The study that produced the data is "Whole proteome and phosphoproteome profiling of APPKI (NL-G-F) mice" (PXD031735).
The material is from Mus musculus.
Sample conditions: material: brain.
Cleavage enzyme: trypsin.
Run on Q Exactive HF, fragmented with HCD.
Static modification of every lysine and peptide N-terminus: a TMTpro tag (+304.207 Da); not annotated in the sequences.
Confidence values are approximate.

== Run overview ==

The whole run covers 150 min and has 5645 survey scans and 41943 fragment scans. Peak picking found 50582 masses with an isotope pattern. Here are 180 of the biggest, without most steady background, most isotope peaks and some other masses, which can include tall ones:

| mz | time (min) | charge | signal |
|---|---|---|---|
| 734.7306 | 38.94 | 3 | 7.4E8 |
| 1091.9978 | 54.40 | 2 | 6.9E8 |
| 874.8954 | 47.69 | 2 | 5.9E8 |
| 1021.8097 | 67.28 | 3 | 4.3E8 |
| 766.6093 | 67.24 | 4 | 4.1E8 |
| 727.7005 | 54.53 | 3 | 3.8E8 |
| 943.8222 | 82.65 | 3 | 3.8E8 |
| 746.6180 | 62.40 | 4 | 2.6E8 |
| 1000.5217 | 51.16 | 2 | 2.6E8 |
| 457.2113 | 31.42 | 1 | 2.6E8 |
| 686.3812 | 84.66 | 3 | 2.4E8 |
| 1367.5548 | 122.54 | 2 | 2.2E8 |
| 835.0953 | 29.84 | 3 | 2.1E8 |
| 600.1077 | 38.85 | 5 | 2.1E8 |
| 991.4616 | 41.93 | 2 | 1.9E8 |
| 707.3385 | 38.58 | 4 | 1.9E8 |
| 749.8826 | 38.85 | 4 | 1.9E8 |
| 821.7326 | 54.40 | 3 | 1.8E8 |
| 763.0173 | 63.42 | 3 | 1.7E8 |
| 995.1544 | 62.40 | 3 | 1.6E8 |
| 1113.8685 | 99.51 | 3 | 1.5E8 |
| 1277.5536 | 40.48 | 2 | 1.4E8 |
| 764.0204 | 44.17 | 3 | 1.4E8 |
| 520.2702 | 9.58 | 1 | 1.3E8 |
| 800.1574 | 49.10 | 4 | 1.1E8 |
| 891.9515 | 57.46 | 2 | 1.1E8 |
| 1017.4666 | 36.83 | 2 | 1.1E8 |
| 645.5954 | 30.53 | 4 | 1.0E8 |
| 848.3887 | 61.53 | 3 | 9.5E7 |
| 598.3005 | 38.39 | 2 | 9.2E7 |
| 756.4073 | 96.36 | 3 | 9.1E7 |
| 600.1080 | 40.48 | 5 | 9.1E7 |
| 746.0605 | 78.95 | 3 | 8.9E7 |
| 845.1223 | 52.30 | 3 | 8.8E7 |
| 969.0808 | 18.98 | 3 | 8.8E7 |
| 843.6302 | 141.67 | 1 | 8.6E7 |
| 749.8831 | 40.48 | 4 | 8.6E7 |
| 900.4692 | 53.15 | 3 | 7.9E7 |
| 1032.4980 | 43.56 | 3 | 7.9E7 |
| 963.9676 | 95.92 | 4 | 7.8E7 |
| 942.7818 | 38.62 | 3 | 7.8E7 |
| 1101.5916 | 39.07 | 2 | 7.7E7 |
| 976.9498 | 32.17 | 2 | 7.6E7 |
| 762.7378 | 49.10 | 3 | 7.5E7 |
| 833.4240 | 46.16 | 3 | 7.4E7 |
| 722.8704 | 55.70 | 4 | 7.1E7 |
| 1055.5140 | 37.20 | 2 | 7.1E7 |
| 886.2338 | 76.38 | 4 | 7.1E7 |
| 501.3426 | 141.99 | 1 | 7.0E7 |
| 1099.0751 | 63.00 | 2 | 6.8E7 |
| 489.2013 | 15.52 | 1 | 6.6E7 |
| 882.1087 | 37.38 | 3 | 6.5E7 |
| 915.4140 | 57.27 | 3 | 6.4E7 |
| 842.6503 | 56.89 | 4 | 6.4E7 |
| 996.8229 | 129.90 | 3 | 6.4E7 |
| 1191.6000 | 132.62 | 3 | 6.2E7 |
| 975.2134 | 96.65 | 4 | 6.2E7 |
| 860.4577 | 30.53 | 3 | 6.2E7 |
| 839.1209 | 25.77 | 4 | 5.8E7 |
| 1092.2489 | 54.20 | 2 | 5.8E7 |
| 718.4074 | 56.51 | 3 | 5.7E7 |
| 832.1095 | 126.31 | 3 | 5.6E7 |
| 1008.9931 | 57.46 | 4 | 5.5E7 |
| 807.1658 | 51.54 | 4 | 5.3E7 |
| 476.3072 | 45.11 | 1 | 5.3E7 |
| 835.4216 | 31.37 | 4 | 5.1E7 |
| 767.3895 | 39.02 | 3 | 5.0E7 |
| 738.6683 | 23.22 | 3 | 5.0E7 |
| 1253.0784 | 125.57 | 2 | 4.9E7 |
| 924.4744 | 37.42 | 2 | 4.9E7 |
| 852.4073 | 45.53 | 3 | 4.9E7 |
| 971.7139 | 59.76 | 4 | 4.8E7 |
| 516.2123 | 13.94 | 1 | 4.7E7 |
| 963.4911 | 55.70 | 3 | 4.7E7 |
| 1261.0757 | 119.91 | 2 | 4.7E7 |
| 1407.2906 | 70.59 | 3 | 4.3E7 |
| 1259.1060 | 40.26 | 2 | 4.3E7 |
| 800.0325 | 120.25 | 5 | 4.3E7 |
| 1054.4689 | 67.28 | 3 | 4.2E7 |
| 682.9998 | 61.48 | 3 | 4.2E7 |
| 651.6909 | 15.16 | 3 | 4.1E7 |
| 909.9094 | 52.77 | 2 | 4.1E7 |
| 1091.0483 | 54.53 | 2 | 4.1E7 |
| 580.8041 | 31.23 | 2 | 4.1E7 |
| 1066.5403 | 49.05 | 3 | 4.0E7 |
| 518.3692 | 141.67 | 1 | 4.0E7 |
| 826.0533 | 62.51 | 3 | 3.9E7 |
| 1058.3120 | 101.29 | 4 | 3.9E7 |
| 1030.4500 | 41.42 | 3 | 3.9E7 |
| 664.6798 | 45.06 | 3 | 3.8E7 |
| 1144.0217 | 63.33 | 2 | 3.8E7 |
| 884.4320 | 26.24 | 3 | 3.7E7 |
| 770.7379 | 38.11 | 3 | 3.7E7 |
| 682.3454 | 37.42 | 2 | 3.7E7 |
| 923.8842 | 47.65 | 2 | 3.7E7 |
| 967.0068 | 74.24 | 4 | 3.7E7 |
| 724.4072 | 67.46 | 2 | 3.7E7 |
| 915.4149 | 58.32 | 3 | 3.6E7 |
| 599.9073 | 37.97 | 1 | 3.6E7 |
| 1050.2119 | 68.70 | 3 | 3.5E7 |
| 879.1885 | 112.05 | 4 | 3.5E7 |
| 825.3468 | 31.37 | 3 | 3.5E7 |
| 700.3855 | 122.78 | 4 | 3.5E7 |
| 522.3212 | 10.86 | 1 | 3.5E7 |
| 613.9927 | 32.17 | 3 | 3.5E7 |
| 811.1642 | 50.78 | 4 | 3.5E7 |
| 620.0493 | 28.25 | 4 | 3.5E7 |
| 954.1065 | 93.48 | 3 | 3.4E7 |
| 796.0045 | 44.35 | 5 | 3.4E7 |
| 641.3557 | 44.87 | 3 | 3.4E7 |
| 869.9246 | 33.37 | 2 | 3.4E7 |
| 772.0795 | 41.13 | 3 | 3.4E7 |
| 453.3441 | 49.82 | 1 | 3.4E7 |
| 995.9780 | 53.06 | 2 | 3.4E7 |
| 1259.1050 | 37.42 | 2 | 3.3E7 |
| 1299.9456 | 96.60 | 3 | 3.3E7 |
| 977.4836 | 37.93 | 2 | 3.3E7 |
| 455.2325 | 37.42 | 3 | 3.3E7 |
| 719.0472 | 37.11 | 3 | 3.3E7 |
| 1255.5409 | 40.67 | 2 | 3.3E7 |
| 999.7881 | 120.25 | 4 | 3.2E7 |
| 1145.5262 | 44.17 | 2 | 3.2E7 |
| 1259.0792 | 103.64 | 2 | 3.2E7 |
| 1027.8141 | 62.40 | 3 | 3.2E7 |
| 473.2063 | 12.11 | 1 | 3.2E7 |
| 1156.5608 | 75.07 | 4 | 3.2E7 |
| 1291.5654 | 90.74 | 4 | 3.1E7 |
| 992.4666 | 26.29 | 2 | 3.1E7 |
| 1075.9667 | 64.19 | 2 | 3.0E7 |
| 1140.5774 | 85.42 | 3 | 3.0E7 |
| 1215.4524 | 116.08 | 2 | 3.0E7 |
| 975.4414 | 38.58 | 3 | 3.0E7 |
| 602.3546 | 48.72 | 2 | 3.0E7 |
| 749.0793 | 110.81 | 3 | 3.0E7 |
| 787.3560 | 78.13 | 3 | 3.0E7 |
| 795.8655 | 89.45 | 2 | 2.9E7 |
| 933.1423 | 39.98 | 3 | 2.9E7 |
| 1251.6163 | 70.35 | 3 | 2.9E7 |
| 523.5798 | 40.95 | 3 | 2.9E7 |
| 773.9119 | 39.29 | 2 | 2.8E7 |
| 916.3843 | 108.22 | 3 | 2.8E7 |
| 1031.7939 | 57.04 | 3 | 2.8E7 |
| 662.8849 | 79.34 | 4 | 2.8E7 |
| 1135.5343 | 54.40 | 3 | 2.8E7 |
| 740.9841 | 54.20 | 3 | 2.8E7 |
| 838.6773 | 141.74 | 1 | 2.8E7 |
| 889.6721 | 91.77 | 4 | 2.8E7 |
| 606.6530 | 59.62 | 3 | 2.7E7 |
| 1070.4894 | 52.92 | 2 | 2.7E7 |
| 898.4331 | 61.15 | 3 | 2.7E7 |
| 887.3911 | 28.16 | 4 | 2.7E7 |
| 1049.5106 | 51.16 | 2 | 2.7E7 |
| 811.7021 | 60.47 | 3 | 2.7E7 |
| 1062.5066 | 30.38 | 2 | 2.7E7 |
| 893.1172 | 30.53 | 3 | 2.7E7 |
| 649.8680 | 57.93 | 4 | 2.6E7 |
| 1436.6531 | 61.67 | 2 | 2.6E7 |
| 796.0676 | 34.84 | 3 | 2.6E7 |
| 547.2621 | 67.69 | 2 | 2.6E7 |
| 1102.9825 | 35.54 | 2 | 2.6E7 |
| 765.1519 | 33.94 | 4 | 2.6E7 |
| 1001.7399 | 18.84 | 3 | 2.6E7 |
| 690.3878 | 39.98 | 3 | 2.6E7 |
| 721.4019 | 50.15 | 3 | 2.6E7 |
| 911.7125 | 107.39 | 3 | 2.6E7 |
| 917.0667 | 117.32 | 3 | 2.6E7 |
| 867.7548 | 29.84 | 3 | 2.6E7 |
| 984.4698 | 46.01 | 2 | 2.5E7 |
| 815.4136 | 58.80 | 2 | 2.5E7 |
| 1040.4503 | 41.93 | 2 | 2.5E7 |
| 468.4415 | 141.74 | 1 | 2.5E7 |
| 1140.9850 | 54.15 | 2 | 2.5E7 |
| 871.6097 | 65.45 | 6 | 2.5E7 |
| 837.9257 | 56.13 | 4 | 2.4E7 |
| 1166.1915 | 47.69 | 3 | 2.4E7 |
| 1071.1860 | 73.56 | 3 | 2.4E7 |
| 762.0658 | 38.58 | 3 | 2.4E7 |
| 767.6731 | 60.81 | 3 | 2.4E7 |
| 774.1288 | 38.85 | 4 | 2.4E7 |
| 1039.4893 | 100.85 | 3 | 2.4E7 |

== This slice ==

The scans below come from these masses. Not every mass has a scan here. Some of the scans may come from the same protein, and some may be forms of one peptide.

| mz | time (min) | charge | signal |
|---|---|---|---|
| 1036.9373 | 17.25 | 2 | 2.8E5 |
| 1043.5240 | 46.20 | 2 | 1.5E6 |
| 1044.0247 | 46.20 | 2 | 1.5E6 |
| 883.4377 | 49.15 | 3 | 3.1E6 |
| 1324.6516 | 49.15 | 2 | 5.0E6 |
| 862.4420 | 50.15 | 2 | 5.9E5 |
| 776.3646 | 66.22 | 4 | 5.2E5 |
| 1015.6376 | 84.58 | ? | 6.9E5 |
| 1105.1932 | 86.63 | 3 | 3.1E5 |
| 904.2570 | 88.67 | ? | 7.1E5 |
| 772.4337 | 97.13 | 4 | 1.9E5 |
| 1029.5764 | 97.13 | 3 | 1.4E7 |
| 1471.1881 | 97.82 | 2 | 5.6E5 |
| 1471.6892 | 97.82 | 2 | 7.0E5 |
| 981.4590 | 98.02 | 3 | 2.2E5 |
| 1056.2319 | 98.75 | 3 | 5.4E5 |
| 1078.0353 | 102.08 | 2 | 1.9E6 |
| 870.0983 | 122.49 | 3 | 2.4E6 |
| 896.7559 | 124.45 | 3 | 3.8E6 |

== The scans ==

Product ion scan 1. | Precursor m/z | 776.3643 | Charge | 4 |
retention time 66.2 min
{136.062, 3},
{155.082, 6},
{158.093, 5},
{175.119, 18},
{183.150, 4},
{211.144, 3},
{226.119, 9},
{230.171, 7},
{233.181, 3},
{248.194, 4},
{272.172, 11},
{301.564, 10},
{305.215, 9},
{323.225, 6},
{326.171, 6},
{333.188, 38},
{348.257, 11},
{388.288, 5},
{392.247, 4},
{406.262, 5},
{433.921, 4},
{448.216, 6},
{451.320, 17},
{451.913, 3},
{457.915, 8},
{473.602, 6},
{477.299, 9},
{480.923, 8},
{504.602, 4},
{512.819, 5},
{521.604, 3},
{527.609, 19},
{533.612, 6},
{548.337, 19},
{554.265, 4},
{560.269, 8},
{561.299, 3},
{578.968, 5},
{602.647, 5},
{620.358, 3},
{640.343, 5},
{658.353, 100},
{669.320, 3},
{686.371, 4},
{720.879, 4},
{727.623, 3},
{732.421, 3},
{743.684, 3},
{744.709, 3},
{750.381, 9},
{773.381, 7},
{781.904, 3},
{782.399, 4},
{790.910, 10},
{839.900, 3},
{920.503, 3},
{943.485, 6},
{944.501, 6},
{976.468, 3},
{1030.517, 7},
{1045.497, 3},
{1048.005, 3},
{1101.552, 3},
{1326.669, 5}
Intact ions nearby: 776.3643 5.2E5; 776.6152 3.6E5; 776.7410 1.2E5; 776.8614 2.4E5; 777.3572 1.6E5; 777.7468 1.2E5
First choice: TAAPSPDRRDS[Phospho]AS[Phospho]PGAASGLDPLDSAR (very high)
Fragment annotation: 658.353 y6 | 333.188 y3 | 548.337 b3 | 175.119 y1 | 305.215 whole tag | 477.299 b2 | 226.119 int(PGA) | 457.915 b10^3 | 1030.517 y10 | 773.381 y7 | 944.501 b7 | 943.485 y9 | 155.082 int(PG) | 448.216 y4 | 326.171 int(LDP) | 1326.669 y14 | 406.262 b1 | 158.093 y1-NH3 | 640.343 y6-H2O | 686.371 b10^2 | 720.879 b11-H3PO4^2 | 183.150 int(PL-CO) | 839.900 b13-H3PO4^2 | 1101.552 y11 | 732.421 b5 | 561.299 y5 | 211.144 int(PL)

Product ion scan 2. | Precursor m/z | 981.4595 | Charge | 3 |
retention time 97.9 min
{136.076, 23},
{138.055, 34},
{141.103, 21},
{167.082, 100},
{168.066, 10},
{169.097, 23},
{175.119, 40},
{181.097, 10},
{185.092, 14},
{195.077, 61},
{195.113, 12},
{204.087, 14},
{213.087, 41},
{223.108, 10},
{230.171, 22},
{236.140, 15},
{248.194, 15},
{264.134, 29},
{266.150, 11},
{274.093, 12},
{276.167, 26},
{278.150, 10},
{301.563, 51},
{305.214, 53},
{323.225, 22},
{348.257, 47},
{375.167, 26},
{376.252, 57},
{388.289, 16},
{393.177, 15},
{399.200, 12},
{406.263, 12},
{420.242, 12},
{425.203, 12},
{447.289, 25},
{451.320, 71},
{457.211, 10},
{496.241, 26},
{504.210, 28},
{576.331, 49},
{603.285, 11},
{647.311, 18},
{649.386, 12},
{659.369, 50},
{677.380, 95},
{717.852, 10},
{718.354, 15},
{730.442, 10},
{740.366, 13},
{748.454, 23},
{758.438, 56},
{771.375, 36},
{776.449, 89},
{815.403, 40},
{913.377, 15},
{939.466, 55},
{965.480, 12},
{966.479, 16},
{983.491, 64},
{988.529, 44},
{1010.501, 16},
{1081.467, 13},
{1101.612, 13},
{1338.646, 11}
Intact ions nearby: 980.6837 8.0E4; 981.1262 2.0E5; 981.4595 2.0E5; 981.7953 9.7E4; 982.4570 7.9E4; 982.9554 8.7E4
First choice: AAETVPDLPS[Phospho]PPTEAPAPAS[Phospho]NTSTR picked at isotope +1 (very low); or AAETVPDLPS[Phospho]PPTEAPAPASNTS[Phospho]TR picked at isotope +1 (very low); or AAETVPDLPS[Phospho]PPTEAPAPASNT[Phospho]STR picked at isotope +1 (very low)
Fragment annotation (best match): 677.380 b4 | 776.449 b5 | 983.491 y10-H3PO4 | 376.252 b1 | 758.438 b5-H2O | 305.214 whole tag | 659.369 b4-H2O | 576.331 b3 | 348.257 a1 | 988.529 b7 | 213.087 int(PD) | 815.403 y8-H3PO4 | 175.119 y1 | 496.241 int(PPTEA) | 276.167 y2 | 447.289 b2 | 748.454 a5 | 169.097 int(AP) | 141.103 int(AP-CO) | 647.311 y6-H3PO4 | 913.377 y8 | 718.354 y7-H3PO4 | 185.092 int(PD-CO) | 1081.467 y10 | 1101.612 b8 | 425.203 int(PPTE) | 195.113 int(PP) | 649.386 a4 | 266.150 int(PAP)

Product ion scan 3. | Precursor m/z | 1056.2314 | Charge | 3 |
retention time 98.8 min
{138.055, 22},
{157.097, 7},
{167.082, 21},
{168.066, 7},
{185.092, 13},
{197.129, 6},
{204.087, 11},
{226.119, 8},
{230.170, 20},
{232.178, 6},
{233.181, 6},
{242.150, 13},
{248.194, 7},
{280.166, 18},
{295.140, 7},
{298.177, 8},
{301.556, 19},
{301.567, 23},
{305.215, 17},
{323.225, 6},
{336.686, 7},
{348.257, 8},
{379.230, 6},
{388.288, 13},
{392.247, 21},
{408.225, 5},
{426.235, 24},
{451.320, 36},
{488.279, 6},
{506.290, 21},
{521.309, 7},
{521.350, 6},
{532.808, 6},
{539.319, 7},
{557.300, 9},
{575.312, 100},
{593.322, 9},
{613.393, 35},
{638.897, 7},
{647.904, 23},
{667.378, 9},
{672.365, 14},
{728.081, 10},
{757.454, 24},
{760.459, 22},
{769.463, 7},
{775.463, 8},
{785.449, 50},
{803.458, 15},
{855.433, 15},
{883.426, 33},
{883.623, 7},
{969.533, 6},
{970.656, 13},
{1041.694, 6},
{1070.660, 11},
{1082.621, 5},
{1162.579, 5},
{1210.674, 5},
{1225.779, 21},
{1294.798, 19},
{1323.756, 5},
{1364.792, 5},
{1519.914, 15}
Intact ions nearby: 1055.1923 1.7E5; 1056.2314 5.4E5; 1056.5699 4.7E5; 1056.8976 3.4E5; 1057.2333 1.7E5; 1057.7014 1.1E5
First choice: SNS[Phospho]PLPSIQLQPQS[Phospho]PSASKK (very high)
Fragment annotation: 575.312 b3-H3PO4 | 785.449 b5-H3PO4 | 451.320 y1 | 613.393 y6^2 | 883.426 b5 | 426.235 int(PSIQ) | 647.904 y7-H3PO4^2 | 760.459 y9-H3PO4^2 | 392.247 b1 | 167.082 int(PS-H2O) | 506.290 b2 | 1225.779 y6 | 1294.798 y7-H3PO4 | 280.166 int(LPS-H2O) | 305.215 whole tag | 1519.914 y9-H3PO4 | 855.433 a5 | 672.365 b4-H3PO4 | 185.092 int(PS) | 970.656 y3 | 242.150 int(IQ) | 667.378 int(PSIQLQ) | 775.463 int(PSASK) | 226.119 int(QP) | 298.177 int(LPS) | 539.319 int(PSIQL) | 157.097 int(PS-CO) | 883.623 y2 | 969.533 b7-H3PO4 | 488.279 b2-H2O | 521.350 y4^2 | 1041.694 y4 | 1162.579 b8-H2O | 1210.674 b9-H3PO4 | 1082.621 b8-H3PO4 | 1323.756 b10-H3PO4

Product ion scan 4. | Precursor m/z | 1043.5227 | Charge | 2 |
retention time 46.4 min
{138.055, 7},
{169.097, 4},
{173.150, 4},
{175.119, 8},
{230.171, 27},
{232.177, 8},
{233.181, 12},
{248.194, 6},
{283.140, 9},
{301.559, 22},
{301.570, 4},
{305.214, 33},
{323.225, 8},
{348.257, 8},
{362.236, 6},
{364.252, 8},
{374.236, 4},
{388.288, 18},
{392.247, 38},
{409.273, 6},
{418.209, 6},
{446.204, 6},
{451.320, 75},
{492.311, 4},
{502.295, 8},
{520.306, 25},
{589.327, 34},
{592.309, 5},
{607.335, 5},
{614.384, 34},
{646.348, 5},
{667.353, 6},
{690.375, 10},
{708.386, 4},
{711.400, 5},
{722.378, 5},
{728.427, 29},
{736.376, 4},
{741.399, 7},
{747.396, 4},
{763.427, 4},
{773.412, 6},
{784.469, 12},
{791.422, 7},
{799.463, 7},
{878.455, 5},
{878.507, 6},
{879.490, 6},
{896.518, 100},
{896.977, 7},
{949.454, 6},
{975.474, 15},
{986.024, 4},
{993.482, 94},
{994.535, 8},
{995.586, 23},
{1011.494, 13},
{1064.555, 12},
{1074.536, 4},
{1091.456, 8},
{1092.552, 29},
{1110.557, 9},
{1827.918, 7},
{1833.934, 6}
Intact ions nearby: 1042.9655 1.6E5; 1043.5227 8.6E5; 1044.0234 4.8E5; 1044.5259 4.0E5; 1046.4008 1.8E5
First choice: SQSTT[Phospho]SDVPANYK (low); or SQSTTS[Phospho]DVPANYK (low); or SQST[Phospho]TSDVPANYK (very low)
Fragment annotation (best match): 896.518 y5 | 993.482 b7-H3PO4 | 451.320 y1 | 392.247 b1 | 614.384 y2 | 589.327 b3-H2O | 305.214 whole tag | 1092.552 b8-H3PO4 | 728.427 y3 | 520.306 b2 | 995.586 y6 | 690.375 b4-H2O | 283.140 int(PAN) | 502.295 b2-H2O | 364.252 a1 | 1091.456 b7 | 994.535 parent-H3PO4^2 | 791.422 b5-H3PO4 | 799.463 y4 | 879.490 y5-NH3 | 446.204 int(PANY) | 711.400 y3-NH3 | 878.455 b6-H3PO4 | 607.335 b3 | 492.311 a2 | 169.097 int(PA) | 708.386 b4

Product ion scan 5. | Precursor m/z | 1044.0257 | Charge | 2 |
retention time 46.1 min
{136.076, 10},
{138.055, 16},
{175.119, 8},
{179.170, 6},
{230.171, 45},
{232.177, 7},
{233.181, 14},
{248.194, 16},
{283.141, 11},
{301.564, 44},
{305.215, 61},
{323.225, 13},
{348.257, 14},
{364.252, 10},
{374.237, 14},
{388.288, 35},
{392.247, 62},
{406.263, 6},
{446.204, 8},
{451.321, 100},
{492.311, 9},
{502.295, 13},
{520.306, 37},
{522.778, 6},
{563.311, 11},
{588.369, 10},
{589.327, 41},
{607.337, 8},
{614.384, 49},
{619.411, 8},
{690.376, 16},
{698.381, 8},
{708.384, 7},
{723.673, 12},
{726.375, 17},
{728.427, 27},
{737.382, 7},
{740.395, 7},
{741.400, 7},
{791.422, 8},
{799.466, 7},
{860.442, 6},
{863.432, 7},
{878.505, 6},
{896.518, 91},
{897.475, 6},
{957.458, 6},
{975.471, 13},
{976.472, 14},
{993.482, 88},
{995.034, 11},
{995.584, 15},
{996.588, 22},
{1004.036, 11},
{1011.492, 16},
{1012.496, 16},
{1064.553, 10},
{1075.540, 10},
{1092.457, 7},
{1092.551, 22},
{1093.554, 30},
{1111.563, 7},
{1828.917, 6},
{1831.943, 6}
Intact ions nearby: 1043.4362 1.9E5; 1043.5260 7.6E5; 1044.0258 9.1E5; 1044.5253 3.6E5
First choice: SQSTT[Phospho]SDVPANYK picked at isotope +1 (low); or SQSTTS[Phospho]DVPANYK picked at isotope +1 (low)
Fragment annotation (best match): 451.321 y1 | 896.518 y5 | 993.482 b7-H3PO4 | 392.247 b1 | 305.215 whole tag | 614.384 y2 | 589.327 b3-H2O | 520.306 b2 | 1093.554 b8-H3PO4 iso1 | 728.427 y3 | 1092.551 b8-H3PO4 | 996.588 y6 iso1 | 690.376 b4-H2O | 995.584 y6 | 502.295 b2-H2O | 283.141 int(PAN) | 364.252 a1 | 136.076 immonium Y | 492.311 a2 | 607.337 b3 | 791.422 b5-H3PO4 | 446.204 int(PANY) | 708.384 b4 | 799.466 y4

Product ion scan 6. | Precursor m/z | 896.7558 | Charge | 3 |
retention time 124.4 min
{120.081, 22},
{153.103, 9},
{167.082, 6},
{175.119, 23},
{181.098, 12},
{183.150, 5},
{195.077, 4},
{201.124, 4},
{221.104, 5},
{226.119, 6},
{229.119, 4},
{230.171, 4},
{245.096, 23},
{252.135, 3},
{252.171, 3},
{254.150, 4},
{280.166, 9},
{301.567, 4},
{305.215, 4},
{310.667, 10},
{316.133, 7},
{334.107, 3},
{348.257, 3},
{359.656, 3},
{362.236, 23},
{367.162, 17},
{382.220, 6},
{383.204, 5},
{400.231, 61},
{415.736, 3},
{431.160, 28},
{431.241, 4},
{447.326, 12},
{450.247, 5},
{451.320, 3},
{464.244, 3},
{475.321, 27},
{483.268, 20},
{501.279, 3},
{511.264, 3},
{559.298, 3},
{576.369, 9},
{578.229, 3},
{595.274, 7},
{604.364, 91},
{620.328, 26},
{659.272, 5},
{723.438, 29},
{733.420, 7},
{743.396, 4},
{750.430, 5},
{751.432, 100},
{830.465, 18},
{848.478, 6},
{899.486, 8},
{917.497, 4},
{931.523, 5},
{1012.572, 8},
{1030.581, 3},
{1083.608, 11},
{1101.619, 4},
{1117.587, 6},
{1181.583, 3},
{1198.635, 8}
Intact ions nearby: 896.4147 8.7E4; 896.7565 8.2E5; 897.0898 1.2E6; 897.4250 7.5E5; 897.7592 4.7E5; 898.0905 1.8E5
First choice: GIEFPM[Oxidation]ADLDALS[Phospho]PIHT[Phospho]PQR (very high)
Fragment annotation: 751.432 b4 | 604.364 b3 | 400.231 y3 | 723.438 a4 | 431.160 int(PM[Oxidation]AD) | 475.321 b2 | 620.328 y5-H3PO4 | 245.096 int(PM[Oxidation]) | 175.119 y1 | 362.236 b1 | 120.081 immonium F | 483.268 y4-H3PO4 | 447.326 a2 | 310.667 y5-H3PO4^2 | 576.369 a3 | 316.133 int(PM[Oxidation]A) | 733.420 b4-H2O | 1117.587 b8-CH4SO | 226.119 int(PQ) | 382.220 y3-H2O | 848.478 b5 | 931.523 b6-CH4SO | 383.204 y3-NH3 | 659.272 int(PM[Oxidation]ADLD) | 229.119 int(DL) | 305.215 whole tag | 201.124 int(DL-CO) | 415.736 y7-H3PO4^2 | 1181.583 b8 | 334.107 int(M[Oxidation]AD) | 359.656 y5^2

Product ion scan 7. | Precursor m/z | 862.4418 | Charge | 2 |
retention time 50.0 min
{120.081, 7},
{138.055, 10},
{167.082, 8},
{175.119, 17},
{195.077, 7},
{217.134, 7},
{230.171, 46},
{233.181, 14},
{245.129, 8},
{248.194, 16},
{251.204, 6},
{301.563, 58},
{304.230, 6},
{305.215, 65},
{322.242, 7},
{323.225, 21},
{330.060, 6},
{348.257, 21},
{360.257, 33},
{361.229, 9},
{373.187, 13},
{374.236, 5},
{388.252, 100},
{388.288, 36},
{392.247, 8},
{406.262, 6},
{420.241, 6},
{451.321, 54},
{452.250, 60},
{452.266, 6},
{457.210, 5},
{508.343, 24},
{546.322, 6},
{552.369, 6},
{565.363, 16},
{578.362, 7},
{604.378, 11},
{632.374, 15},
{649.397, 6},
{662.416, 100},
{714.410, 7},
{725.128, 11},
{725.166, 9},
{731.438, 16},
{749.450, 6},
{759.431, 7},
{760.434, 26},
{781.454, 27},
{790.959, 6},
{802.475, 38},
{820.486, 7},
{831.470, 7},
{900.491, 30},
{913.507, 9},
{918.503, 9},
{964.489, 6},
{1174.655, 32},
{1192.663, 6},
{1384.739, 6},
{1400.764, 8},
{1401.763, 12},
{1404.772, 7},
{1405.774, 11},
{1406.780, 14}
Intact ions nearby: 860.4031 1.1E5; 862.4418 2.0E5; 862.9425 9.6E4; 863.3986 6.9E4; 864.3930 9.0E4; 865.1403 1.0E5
First choice: M[Oxidation]PFQAS[Phospho]PGGK (very high)
Fragment annotation: 662.416 y4 | 305.215 whole tag | 452.250 b1 | 451.321 y1 | 802.475 y6-H3PO4 | 1174.655 y9-H3PO4 | 760.434 b4-CH4SO | 508.343 y2 | 731.438 y5-H3PO4 | 565.363 y3 | 632.374 b3-CH4SO | 373.187 int(PFQ) | 120.081 immonium F | 831.470 b5-CH4SO | 964.489 b6-H3PO4

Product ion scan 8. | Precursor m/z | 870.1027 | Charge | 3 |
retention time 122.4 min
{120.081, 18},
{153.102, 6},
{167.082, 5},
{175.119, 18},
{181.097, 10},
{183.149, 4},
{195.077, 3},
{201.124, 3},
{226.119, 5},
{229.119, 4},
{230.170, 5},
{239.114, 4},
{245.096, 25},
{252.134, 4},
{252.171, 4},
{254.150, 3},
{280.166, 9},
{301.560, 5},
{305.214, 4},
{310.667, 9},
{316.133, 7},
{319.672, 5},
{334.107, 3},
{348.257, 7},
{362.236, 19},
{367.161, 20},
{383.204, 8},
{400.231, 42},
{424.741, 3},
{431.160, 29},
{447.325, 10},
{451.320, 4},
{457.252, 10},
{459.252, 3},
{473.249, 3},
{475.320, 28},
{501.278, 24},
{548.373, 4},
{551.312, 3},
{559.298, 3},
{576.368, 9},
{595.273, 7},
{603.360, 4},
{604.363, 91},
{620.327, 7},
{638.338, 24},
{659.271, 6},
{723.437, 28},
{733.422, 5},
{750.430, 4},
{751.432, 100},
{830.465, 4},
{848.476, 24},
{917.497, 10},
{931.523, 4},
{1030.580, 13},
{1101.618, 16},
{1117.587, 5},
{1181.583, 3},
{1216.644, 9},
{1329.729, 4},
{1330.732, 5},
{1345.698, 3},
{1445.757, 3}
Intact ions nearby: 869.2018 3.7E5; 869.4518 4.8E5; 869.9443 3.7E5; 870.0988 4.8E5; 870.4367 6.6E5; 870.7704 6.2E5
Relative to scan 6, this peptide measures about 79.96 Da lighter. Recurring here: scan 6's b1, b2, b3, b4, b8, y1 and y3. Moved by the same mass, divided by the ion's charge: scan 6's y5^2 to 319.672.
First choice: GIEFPM[Oxidation]ADLDALS[Phospho]PIHTPQR (high)
Fragment annotation: 751.432 b4 | 604.363 b3 | 400.231 y3 | 431.160 int(PM[Oxidation]AD) | 723.437 a4 | 475.320 b2 | 245.096 int(PM[Oxidation]) | 501.278 y4 | 638.338 y5 | 362.236 b1 | 175.119 y1 | 120.081 immonium F | 1101.618 y10-H3PO4 | 1030.580 y9-H3PO4 | 917.497 y8-H3PO4 | 447.325 a2 | 1216.644 y11-H3PO4 | 576.368 a3 | 310.667 y5-H2O^2 | 383.204 y3-NH3 | 620.327 y5-H2O | 316.133 int(PM[Oxidation]A) | 659.271 int(PM[Oxidation]ADLD) | 226.119 int(PQ) | 319.672 y5^2 | 1117.587 b8-CH4SO | 733.422 b4-H2O | 1330.732 y12-H3PO4 iso1 | 239.114 int(HT) | 1329.729 y12-H3PO4 | 931.523 b6-CH4SO | 229.119 int(DL) | 305.214 whole tag | 201.124 int(DL-CO) | 1181.583 b8 | 551.312 y10-H3PO4^2 | 424.741 y7^2 | 459.252 y8-H3PO4^2 | 334.107 int(M[Oxidation]AD) | 1345.698 b10-CH4SO

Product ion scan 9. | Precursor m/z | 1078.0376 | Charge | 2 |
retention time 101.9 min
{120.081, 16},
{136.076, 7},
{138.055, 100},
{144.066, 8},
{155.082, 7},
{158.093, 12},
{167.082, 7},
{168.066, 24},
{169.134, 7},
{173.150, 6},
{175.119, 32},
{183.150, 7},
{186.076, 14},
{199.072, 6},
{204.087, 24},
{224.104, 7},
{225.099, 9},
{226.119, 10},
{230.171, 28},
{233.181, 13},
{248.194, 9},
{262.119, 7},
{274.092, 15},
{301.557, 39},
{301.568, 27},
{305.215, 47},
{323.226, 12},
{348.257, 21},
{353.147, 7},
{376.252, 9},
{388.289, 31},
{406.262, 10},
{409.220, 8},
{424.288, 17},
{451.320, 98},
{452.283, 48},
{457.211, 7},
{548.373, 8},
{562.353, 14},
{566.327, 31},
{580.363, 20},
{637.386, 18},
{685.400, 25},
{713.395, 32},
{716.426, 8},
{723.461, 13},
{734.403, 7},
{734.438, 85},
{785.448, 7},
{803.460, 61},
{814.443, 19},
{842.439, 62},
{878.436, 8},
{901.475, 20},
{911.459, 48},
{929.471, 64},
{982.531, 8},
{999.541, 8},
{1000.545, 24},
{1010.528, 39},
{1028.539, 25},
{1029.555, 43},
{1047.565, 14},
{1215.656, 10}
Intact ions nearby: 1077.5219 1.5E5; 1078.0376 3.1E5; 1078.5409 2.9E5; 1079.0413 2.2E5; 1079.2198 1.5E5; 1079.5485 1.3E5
First choice: FNFESVPES[Phospho]PGEK (very high)
Fragment annotation: 451.320 y1 | 734.438 y4 | 929.471 b5 | 842.439 b4 | 803.460 y5-H3PO4 | 911.459 b5-H2O | 452.283 b1 | 305.215 whole tag | 1029.555 y7-H3PO4 | 1010.528 b6-H2O | 713.395 b3 | 566.327 b2 | 1028.539 b6 | 685.400 a3 | 1000.545 a6 | 580.363 y2 | 901.475 a5 | 814.443 a4 | 637.386 y3 | 424.288 a1 | 120.081 immonium F | 562.353 y2-H2O | 1215.656 y9-H3PO4 | 716.426 y4-H2O | 155.082 int(PG) | 262.119 int(NF)

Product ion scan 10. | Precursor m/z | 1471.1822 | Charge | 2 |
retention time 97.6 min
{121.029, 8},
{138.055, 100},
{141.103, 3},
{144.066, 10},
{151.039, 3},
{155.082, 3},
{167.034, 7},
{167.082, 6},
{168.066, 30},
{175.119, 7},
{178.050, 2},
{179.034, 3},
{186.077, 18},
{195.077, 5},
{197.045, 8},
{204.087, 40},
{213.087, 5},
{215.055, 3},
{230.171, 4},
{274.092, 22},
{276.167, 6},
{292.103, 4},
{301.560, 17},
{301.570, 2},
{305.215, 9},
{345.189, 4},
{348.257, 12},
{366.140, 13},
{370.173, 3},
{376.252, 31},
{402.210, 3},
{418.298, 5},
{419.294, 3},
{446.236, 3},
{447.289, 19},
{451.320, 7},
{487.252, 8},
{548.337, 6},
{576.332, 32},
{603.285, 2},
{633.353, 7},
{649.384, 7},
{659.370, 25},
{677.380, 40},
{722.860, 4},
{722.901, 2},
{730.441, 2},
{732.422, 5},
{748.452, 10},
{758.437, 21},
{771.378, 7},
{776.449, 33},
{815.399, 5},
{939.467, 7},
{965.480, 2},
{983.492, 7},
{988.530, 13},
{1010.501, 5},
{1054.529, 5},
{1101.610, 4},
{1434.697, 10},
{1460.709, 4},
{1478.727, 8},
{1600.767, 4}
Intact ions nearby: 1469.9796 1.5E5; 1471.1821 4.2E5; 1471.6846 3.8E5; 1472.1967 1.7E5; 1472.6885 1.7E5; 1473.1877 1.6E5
First choice: AAETVPDLPS[Phospho]PPTEAPAPASNTS[Phospho]TR (high); or AAETVPDLPS[Phospho]PPTEAPAPASNT[Phospho]STR (very low)
Fragment annotation (best match): 677.380 b4 | 776.449 b5 | 576.332 b3 | 376.252 b1 | 659.370 b4-H2O | 758.437 b5-H2O | 447.289 b2 | 988.530 b7 | 348.257 a1 | 748.452 a5 | 305.215 whole tag | 1478.727 y15-H3PO4 | 175.119 y1 | 649.384 a4 | 983.492 y10-H3PO4 | 276.167 y2 | 548.337 a3 | 1054.529 y11-H3PO4 | 815.399 y8-H3PO4 | 345.189 y3-H3PO4 | 1101.610 b8 | 370.173 int(PASN) | 446.236 y4-H3PO4 | 419.294 a2

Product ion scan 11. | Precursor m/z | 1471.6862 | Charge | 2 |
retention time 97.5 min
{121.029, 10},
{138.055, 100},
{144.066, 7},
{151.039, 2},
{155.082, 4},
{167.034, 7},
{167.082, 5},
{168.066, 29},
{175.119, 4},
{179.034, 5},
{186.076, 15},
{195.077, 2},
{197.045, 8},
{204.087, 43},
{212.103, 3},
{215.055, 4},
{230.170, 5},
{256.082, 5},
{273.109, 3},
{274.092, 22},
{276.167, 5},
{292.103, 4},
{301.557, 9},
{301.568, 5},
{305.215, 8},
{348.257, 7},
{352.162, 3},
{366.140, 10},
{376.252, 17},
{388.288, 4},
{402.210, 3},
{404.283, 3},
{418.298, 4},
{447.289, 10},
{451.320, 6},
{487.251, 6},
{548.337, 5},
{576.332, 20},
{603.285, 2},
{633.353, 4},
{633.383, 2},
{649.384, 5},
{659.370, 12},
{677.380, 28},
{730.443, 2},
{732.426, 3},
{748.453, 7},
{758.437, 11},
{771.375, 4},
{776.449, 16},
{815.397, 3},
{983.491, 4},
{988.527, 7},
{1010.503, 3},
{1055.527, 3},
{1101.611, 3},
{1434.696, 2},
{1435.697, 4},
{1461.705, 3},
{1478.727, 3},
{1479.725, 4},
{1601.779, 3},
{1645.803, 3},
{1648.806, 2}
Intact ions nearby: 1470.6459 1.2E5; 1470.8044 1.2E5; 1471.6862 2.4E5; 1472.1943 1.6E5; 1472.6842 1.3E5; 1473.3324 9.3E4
First choice: AAETVPDLPS[Phospho]PPTEAPAPASNTS[Phospho]TR picked at isotope +1 (low); or AAETVPDLPS[Phospho]PPTEAPAPAS[Phospho]NTSTR picked at isotope +1 (very low); or AAETVPDLPS[Phospho]PPTEAPAPASNT[Phospho]STR picked at isotope +1 (very low)
Fragment annotation (best match): 677.380 b4 | 576.332 b3 | 376.252 b1 | 776.449 b5 | 659.370 b4-H2O | 758.437 b5-H2O | 447.289 b2 | 305.215 whole tag | 348.257 a1 | 748.453 a5 | 988.527 b7 | 548.337 a3 | 276.167 y2 | 649.384 a4 | 175.119 y1 | 983.491 y10-H3PO4 | 1479.725 y15-H3PO4 iso1 | 1478.727 y15-H3PO4 | 1101.611 b8 | 815.397 y8-H3PO4

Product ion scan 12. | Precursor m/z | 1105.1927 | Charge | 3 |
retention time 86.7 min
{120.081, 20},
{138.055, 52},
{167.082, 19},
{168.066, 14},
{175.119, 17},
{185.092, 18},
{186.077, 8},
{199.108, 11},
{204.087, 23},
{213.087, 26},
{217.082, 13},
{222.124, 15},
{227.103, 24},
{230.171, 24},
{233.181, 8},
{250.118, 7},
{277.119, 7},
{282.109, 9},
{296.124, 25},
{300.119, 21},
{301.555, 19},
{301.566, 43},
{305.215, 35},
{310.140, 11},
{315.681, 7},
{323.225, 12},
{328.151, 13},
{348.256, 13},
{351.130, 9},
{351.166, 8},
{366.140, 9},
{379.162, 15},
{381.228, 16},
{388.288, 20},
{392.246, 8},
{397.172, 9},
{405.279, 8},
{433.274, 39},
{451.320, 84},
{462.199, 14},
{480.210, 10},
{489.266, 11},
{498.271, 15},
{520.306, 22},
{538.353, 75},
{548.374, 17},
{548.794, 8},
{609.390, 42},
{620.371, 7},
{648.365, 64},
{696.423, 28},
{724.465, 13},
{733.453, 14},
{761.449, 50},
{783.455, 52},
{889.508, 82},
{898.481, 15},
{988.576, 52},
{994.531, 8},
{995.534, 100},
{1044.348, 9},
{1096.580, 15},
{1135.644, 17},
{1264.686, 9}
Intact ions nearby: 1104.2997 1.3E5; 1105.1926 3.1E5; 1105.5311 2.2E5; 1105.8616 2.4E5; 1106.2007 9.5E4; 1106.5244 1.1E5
First choice: QSQIQVFEDGADTTS[Phospho]PETPDSSASK (moderate); or QSQIQVFEDGADT[Phospho]TSPETPDSSASK (very low); or QSQIQVFEDGADTT[Phospho]SPETPDSSASK (very low)
Fragment annotation (best match): 995.534 y7 | 451.320 y1 | 889.508 b5 | 538.353 y2 | 648.365 b3 | 783.455 y5 | 988.576 b6 | 761.449 b4 | 609.390 y3 | 433.274 b1 | 305.215 whole tag | 696.423 y4 | 213.087 int(PD) | 227.103 int(PE) | 520.306 b2 | 300.119 int(PDS) | 120.081 immonium F | 185.092 int(PD-CO) | 1135.644 b7 | 1096.580 y8 | 498.271 y7^2 | 898.481 y6 | 733.453 a4 | 217.082 int(DT) | 328.151 int(PET) | 489.266 y7-H2O^2 | 310.140 int(PET-H2O) | 199.108 int(TP) | 1264.686 b8 | 282.109 int(PDS-H2O) | 548.794 y8^2 | 405.279 a1 | 277.119 int(FE) | 620.371 a3

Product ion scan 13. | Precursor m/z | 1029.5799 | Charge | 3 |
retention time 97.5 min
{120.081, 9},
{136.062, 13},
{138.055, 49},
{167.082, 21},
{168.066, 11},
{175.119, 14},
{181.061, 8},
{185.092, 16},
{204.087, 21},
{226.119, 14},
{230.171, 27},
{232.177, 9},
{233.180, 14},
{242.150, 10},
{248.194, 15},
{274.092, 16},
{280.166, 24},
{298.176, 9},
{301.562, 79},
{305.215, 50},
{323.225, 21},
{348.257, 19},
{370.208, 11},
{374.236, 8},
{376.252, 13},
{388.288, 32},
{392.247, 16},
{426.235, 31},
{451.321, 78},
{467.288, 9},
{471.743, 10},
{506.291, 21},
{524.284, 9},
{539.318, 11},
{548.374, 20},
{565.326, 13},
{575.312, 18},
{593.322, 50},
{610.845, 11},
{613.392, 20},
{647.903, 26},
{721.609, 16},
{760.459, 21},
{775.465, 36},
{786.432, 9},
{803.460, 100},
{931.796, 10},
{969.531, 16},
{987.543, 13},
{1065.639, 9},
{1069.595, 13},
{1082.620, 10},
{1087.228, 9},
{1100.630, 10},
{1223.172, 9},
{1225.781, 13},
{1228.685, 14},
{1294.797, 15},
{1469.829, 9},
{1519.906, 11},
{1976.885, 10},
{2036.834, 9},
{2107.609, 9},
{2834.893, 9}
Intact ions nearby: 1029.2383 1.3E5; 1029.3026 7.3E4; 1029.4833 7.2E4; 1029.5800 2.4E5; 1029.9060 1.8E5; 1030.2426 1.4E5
Relative to scan 3, the neutral mass is about 79.95 Da lighter. Shared peaks include scan 3's b1, b2, y1, y6 and y6^2. Shifted by that mass: that scan's b5 to 803.460.
First choice: SNSPLPSIQLQPQS[Phospho]PSASKK (very high)
Fragment annotation: 803.460 b5 | 451.321 y1 | 593.322 b3 | 305.215 whole tag | 775.465 a5 | 426.235 int(PSIQ) | 647.903 y7-H3PO4^2 | 280.166 int(SPL-H2O) | 506.291 b2 | 760.459 y9-H3PO4^2 | 613.392 y6^2 | 575.312 b3-H2O | 392.247 b1 | 969.531 b7-H2O | 1294.797 y7-H3PO4 | 1228.685 b9 | 565.326 a3 | 987.543 b7 | 1225.781 y6 | 539.318 int(PSIQL) | 370.208 int(QLQ) | 1519.906 y9-H3PO4 | 1082.620 b8-H2O | 1100.630 b8 | 786.432 b5-NH3 | 298.176 int(SPL) | 1469.829 b11

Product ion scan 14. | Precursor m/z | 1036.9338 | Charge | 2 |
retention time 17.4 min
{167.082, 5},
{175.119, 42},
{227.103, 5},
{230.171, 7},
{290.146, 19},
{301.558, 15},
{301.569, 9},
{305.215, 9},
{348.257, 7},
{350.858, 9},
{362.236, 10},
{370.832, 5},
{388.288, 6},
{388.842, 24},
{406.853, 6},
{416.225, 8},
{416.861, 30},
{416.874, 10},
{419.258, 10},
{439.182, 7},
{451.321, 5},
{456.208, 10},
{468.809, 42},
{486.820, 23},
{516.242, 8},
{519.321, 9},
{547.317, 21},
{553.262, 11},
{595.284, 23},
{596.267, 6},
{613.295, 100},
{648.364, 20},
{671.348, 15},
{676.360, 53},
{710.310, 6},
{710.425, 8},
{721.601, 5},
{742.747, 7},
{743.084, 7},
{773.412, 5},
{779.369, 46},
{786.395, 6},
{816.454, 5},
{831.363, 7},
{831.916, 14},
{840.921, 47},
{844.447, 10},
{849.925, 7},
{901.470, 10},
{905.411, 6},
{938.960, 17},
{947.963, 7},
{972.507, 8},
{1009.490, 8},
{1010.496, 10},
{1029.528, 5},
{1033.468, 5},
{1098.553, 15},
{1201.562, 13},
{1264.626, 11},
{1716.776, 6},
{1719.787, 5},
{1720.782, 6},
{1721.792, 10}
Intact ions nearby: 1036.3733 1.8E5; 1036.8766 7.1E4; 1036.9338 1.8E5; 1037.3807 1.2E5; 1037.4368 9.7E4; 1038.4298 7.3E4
First choice: GGQEPAGAGS[Phospho]PS[Phospho]PPEDR (very high)
Fragment annotation: 613.295 y5 | 676.360 b4 | 779.369 y7-H3PO4 | 175.119 y1 | 595.284 y5-H2O | 547.317 b3 | 648.364 a4 | 290.146 y2 | 1098.553 b10-H3PO4 | 901.470 b7 | 362.236 b1 | 419.258 b2 | 844.447 b6 | 305.215 whole tag | 519.321 a3 | 972.507 b8 | 516.242 y4 | 439.182 int(PPED) | 596.267 y5-NH3 | 773.412 b5 | 227.103 int(EP) | 816.454 a6 | 1029.528 b9

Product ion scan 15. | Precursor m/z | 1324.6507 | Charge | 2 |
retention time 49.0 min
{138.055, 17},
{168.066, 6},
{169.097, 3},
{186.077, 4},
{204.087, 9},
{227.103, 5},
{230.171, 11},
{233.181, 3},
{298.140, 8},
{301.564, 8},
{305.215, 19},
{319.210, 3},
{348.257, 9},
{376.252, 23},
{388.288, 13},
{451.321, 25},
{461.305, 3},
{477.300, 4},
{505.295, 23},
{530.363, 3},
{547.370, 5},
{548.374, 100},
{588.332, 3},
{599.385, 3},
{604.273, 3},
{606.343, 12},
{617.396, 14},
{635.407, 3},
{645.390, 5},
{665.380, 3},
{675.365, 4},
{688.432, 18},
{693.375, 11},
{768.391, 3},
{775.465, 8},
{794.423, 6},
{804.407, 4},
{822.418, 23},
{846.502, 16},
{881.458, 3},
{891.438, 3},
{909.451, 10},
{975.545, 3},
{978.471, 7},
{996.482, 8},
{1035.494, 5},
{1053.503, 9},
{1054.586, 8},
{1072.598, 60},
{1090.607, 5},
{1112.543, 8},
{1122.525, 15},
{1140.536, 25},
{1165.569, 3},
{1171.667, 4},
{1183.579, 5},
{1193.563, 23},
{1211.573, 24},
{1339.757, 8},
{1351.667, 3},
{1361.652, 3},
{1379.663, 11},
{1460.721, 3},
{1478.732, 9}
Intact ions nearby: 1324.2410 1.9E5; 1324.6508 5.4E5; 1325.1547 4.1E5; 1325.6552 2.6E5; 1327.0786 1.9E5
First choice: AETSESSGSAPAVPEASAS[Phospho]PK (high)
Fragment annotation: 548.374 y2 | 1072.598 y8-H3PO4 | 1140.536 b9 | 451.321 y1 | 1211.573 b10 | 822.418 b5 | 505.295 b2 | 376.252 b1 | 1193.563 b10-H2O | 305.215 whole tag | 688.432 y4-H3PO4 | 846.502 y6-H3PO4 | 1122.525 b9-H2O | 617.396 y3-H3PO4 | 606.343 b3 | 693.375 b4 | 1379.663 b12 | 909.451 b6 | 348.257 a1 | 1478.732 b13 | 1053.503 b8 | 1339.757 y11-H3PO4 | 775.465 y5-H3PO4 | 1112.543 a9 | 298.140 int(PEA) | 996.482 b7 | 978.471 y17^2 | 794.423 a5 | 1183.579 a10 | 227.103 int(PE) | 1035.494 b8-H2O | 1171.667 y9-H3PO4 | 477.300 a2 | 804.407 b5-H2O | 675.365 b4-H2O | 891.438 b6-H2O | 975.545 y7-H3PO4 | 881.458 a6 | 530.363 y2-H2O | 169.097 int(AP) | 1351.667 a12 | 1361.652 b12-H2O | 588.332 b3-H2O | 1460.721 b13-H2O | 665.380 a4

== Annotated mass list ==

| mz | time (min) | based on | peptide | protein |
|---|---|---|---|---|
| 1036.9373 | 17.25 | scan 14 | GGQEPAGAGS[Phospho]PS[Phospho]PPEDR | Pcdh1 |
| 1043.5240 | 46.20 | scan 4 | SQSTT[Phospho]SDVPANYK (site uncertain) | Tbc1d22b |
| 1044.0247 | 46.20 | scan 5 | SQSTT[Phospho]SDVPANYK picked at isotope +1 (site uncertain) | Tbc1d22b |
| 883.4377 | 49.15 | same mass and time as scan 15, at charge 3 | AETSESSGSAPAVPEASAS[Phospho]PK | Mecp2 |
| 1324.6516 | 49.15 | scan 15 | AETSESSGSAPAVPEASAS[Phospho]PK | Mecp2 |
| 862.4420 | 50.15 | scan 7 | M[Oxidation]PFQAS[Phospho]PGGK | Mecp2 |
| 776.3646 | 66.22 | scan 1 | TAAPSPDRRDS[Phospho]AS[Phospho]PGAASGLDPLDSAR | Hcn2 |
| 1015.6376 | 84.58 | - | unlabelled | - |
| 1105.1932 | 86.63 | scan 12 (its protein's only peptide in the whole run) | QSQIQVFEDGADTTS[Phospho]PETPDSSASK (site uncertain) | Dctn1 (rests on one peptide) |
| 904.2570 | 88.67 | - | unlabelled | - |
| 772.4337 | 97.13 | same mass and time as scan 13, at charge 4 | SNSPLPSIQLQPQS[Phospho]PSASKK | Pcdh1 |
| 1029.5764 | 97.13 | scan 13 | SNSPLPSIQLQPQS[Phospho]PSASKK | Pcdh1 |
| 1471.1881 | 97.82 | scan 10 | AAETVPDLPS[Phospho]PPTEAPAPASNTS[Phospho]TR (site uncertain) | Tom1l2 |
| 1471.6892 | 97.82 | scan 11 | AAETVPDLPS[Phospho]PPTEAPAPASNTS[Phospho]TR picked at isotope +1 (site uncertain) | Tom1l2 |
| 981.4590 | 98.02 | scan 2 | AAETVPDLPS[Phospho]PPTEAPAPAS[Phospho]NTSTR picked at isotope +1 (site uncertain) | Tom1l2 |
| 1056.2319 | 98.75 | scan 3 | SNS[Phospho]PLPSIQLQPQS[Phospho]PSASKK | Pcdh1 |
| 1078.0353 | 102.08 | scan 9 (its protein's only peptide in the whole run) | FNFESVPES[Phospho]PGEK | Trappc9 (rests on one peptide) |
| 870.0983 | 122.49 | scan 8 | GIEFPM[Oxidation]ADLDALS[Phospho]PIHTPQR | Tom1l2 |
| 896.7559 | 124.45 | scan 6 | GIEFPM[Oxidation]ADLDALS[Phospho]PIHT[Phospho]PQR | Tom1l2 |

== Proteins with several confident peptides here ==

- Scans 2, 6, 8, 10 and 11: 2 peptides of TOM1-like protein 2 (Tom1l2, Q5SRX1). These scans cover residues 148-167 and 470-494 of its 507 residues.
- Scans 3, 13 and 14: 2 peptides of Protocadherin 1 (Pcdh1, F7BJK1). These scans cover residues 810-829 and 1001-1017 of its 1077 residues.
- Scans 7 and 15: 2 peptides of Methyl-CpG-binding protein 2 (Mecp2, Q9Z2D6). These scans cover residues 62-82 and 224-233 of its 484 residues.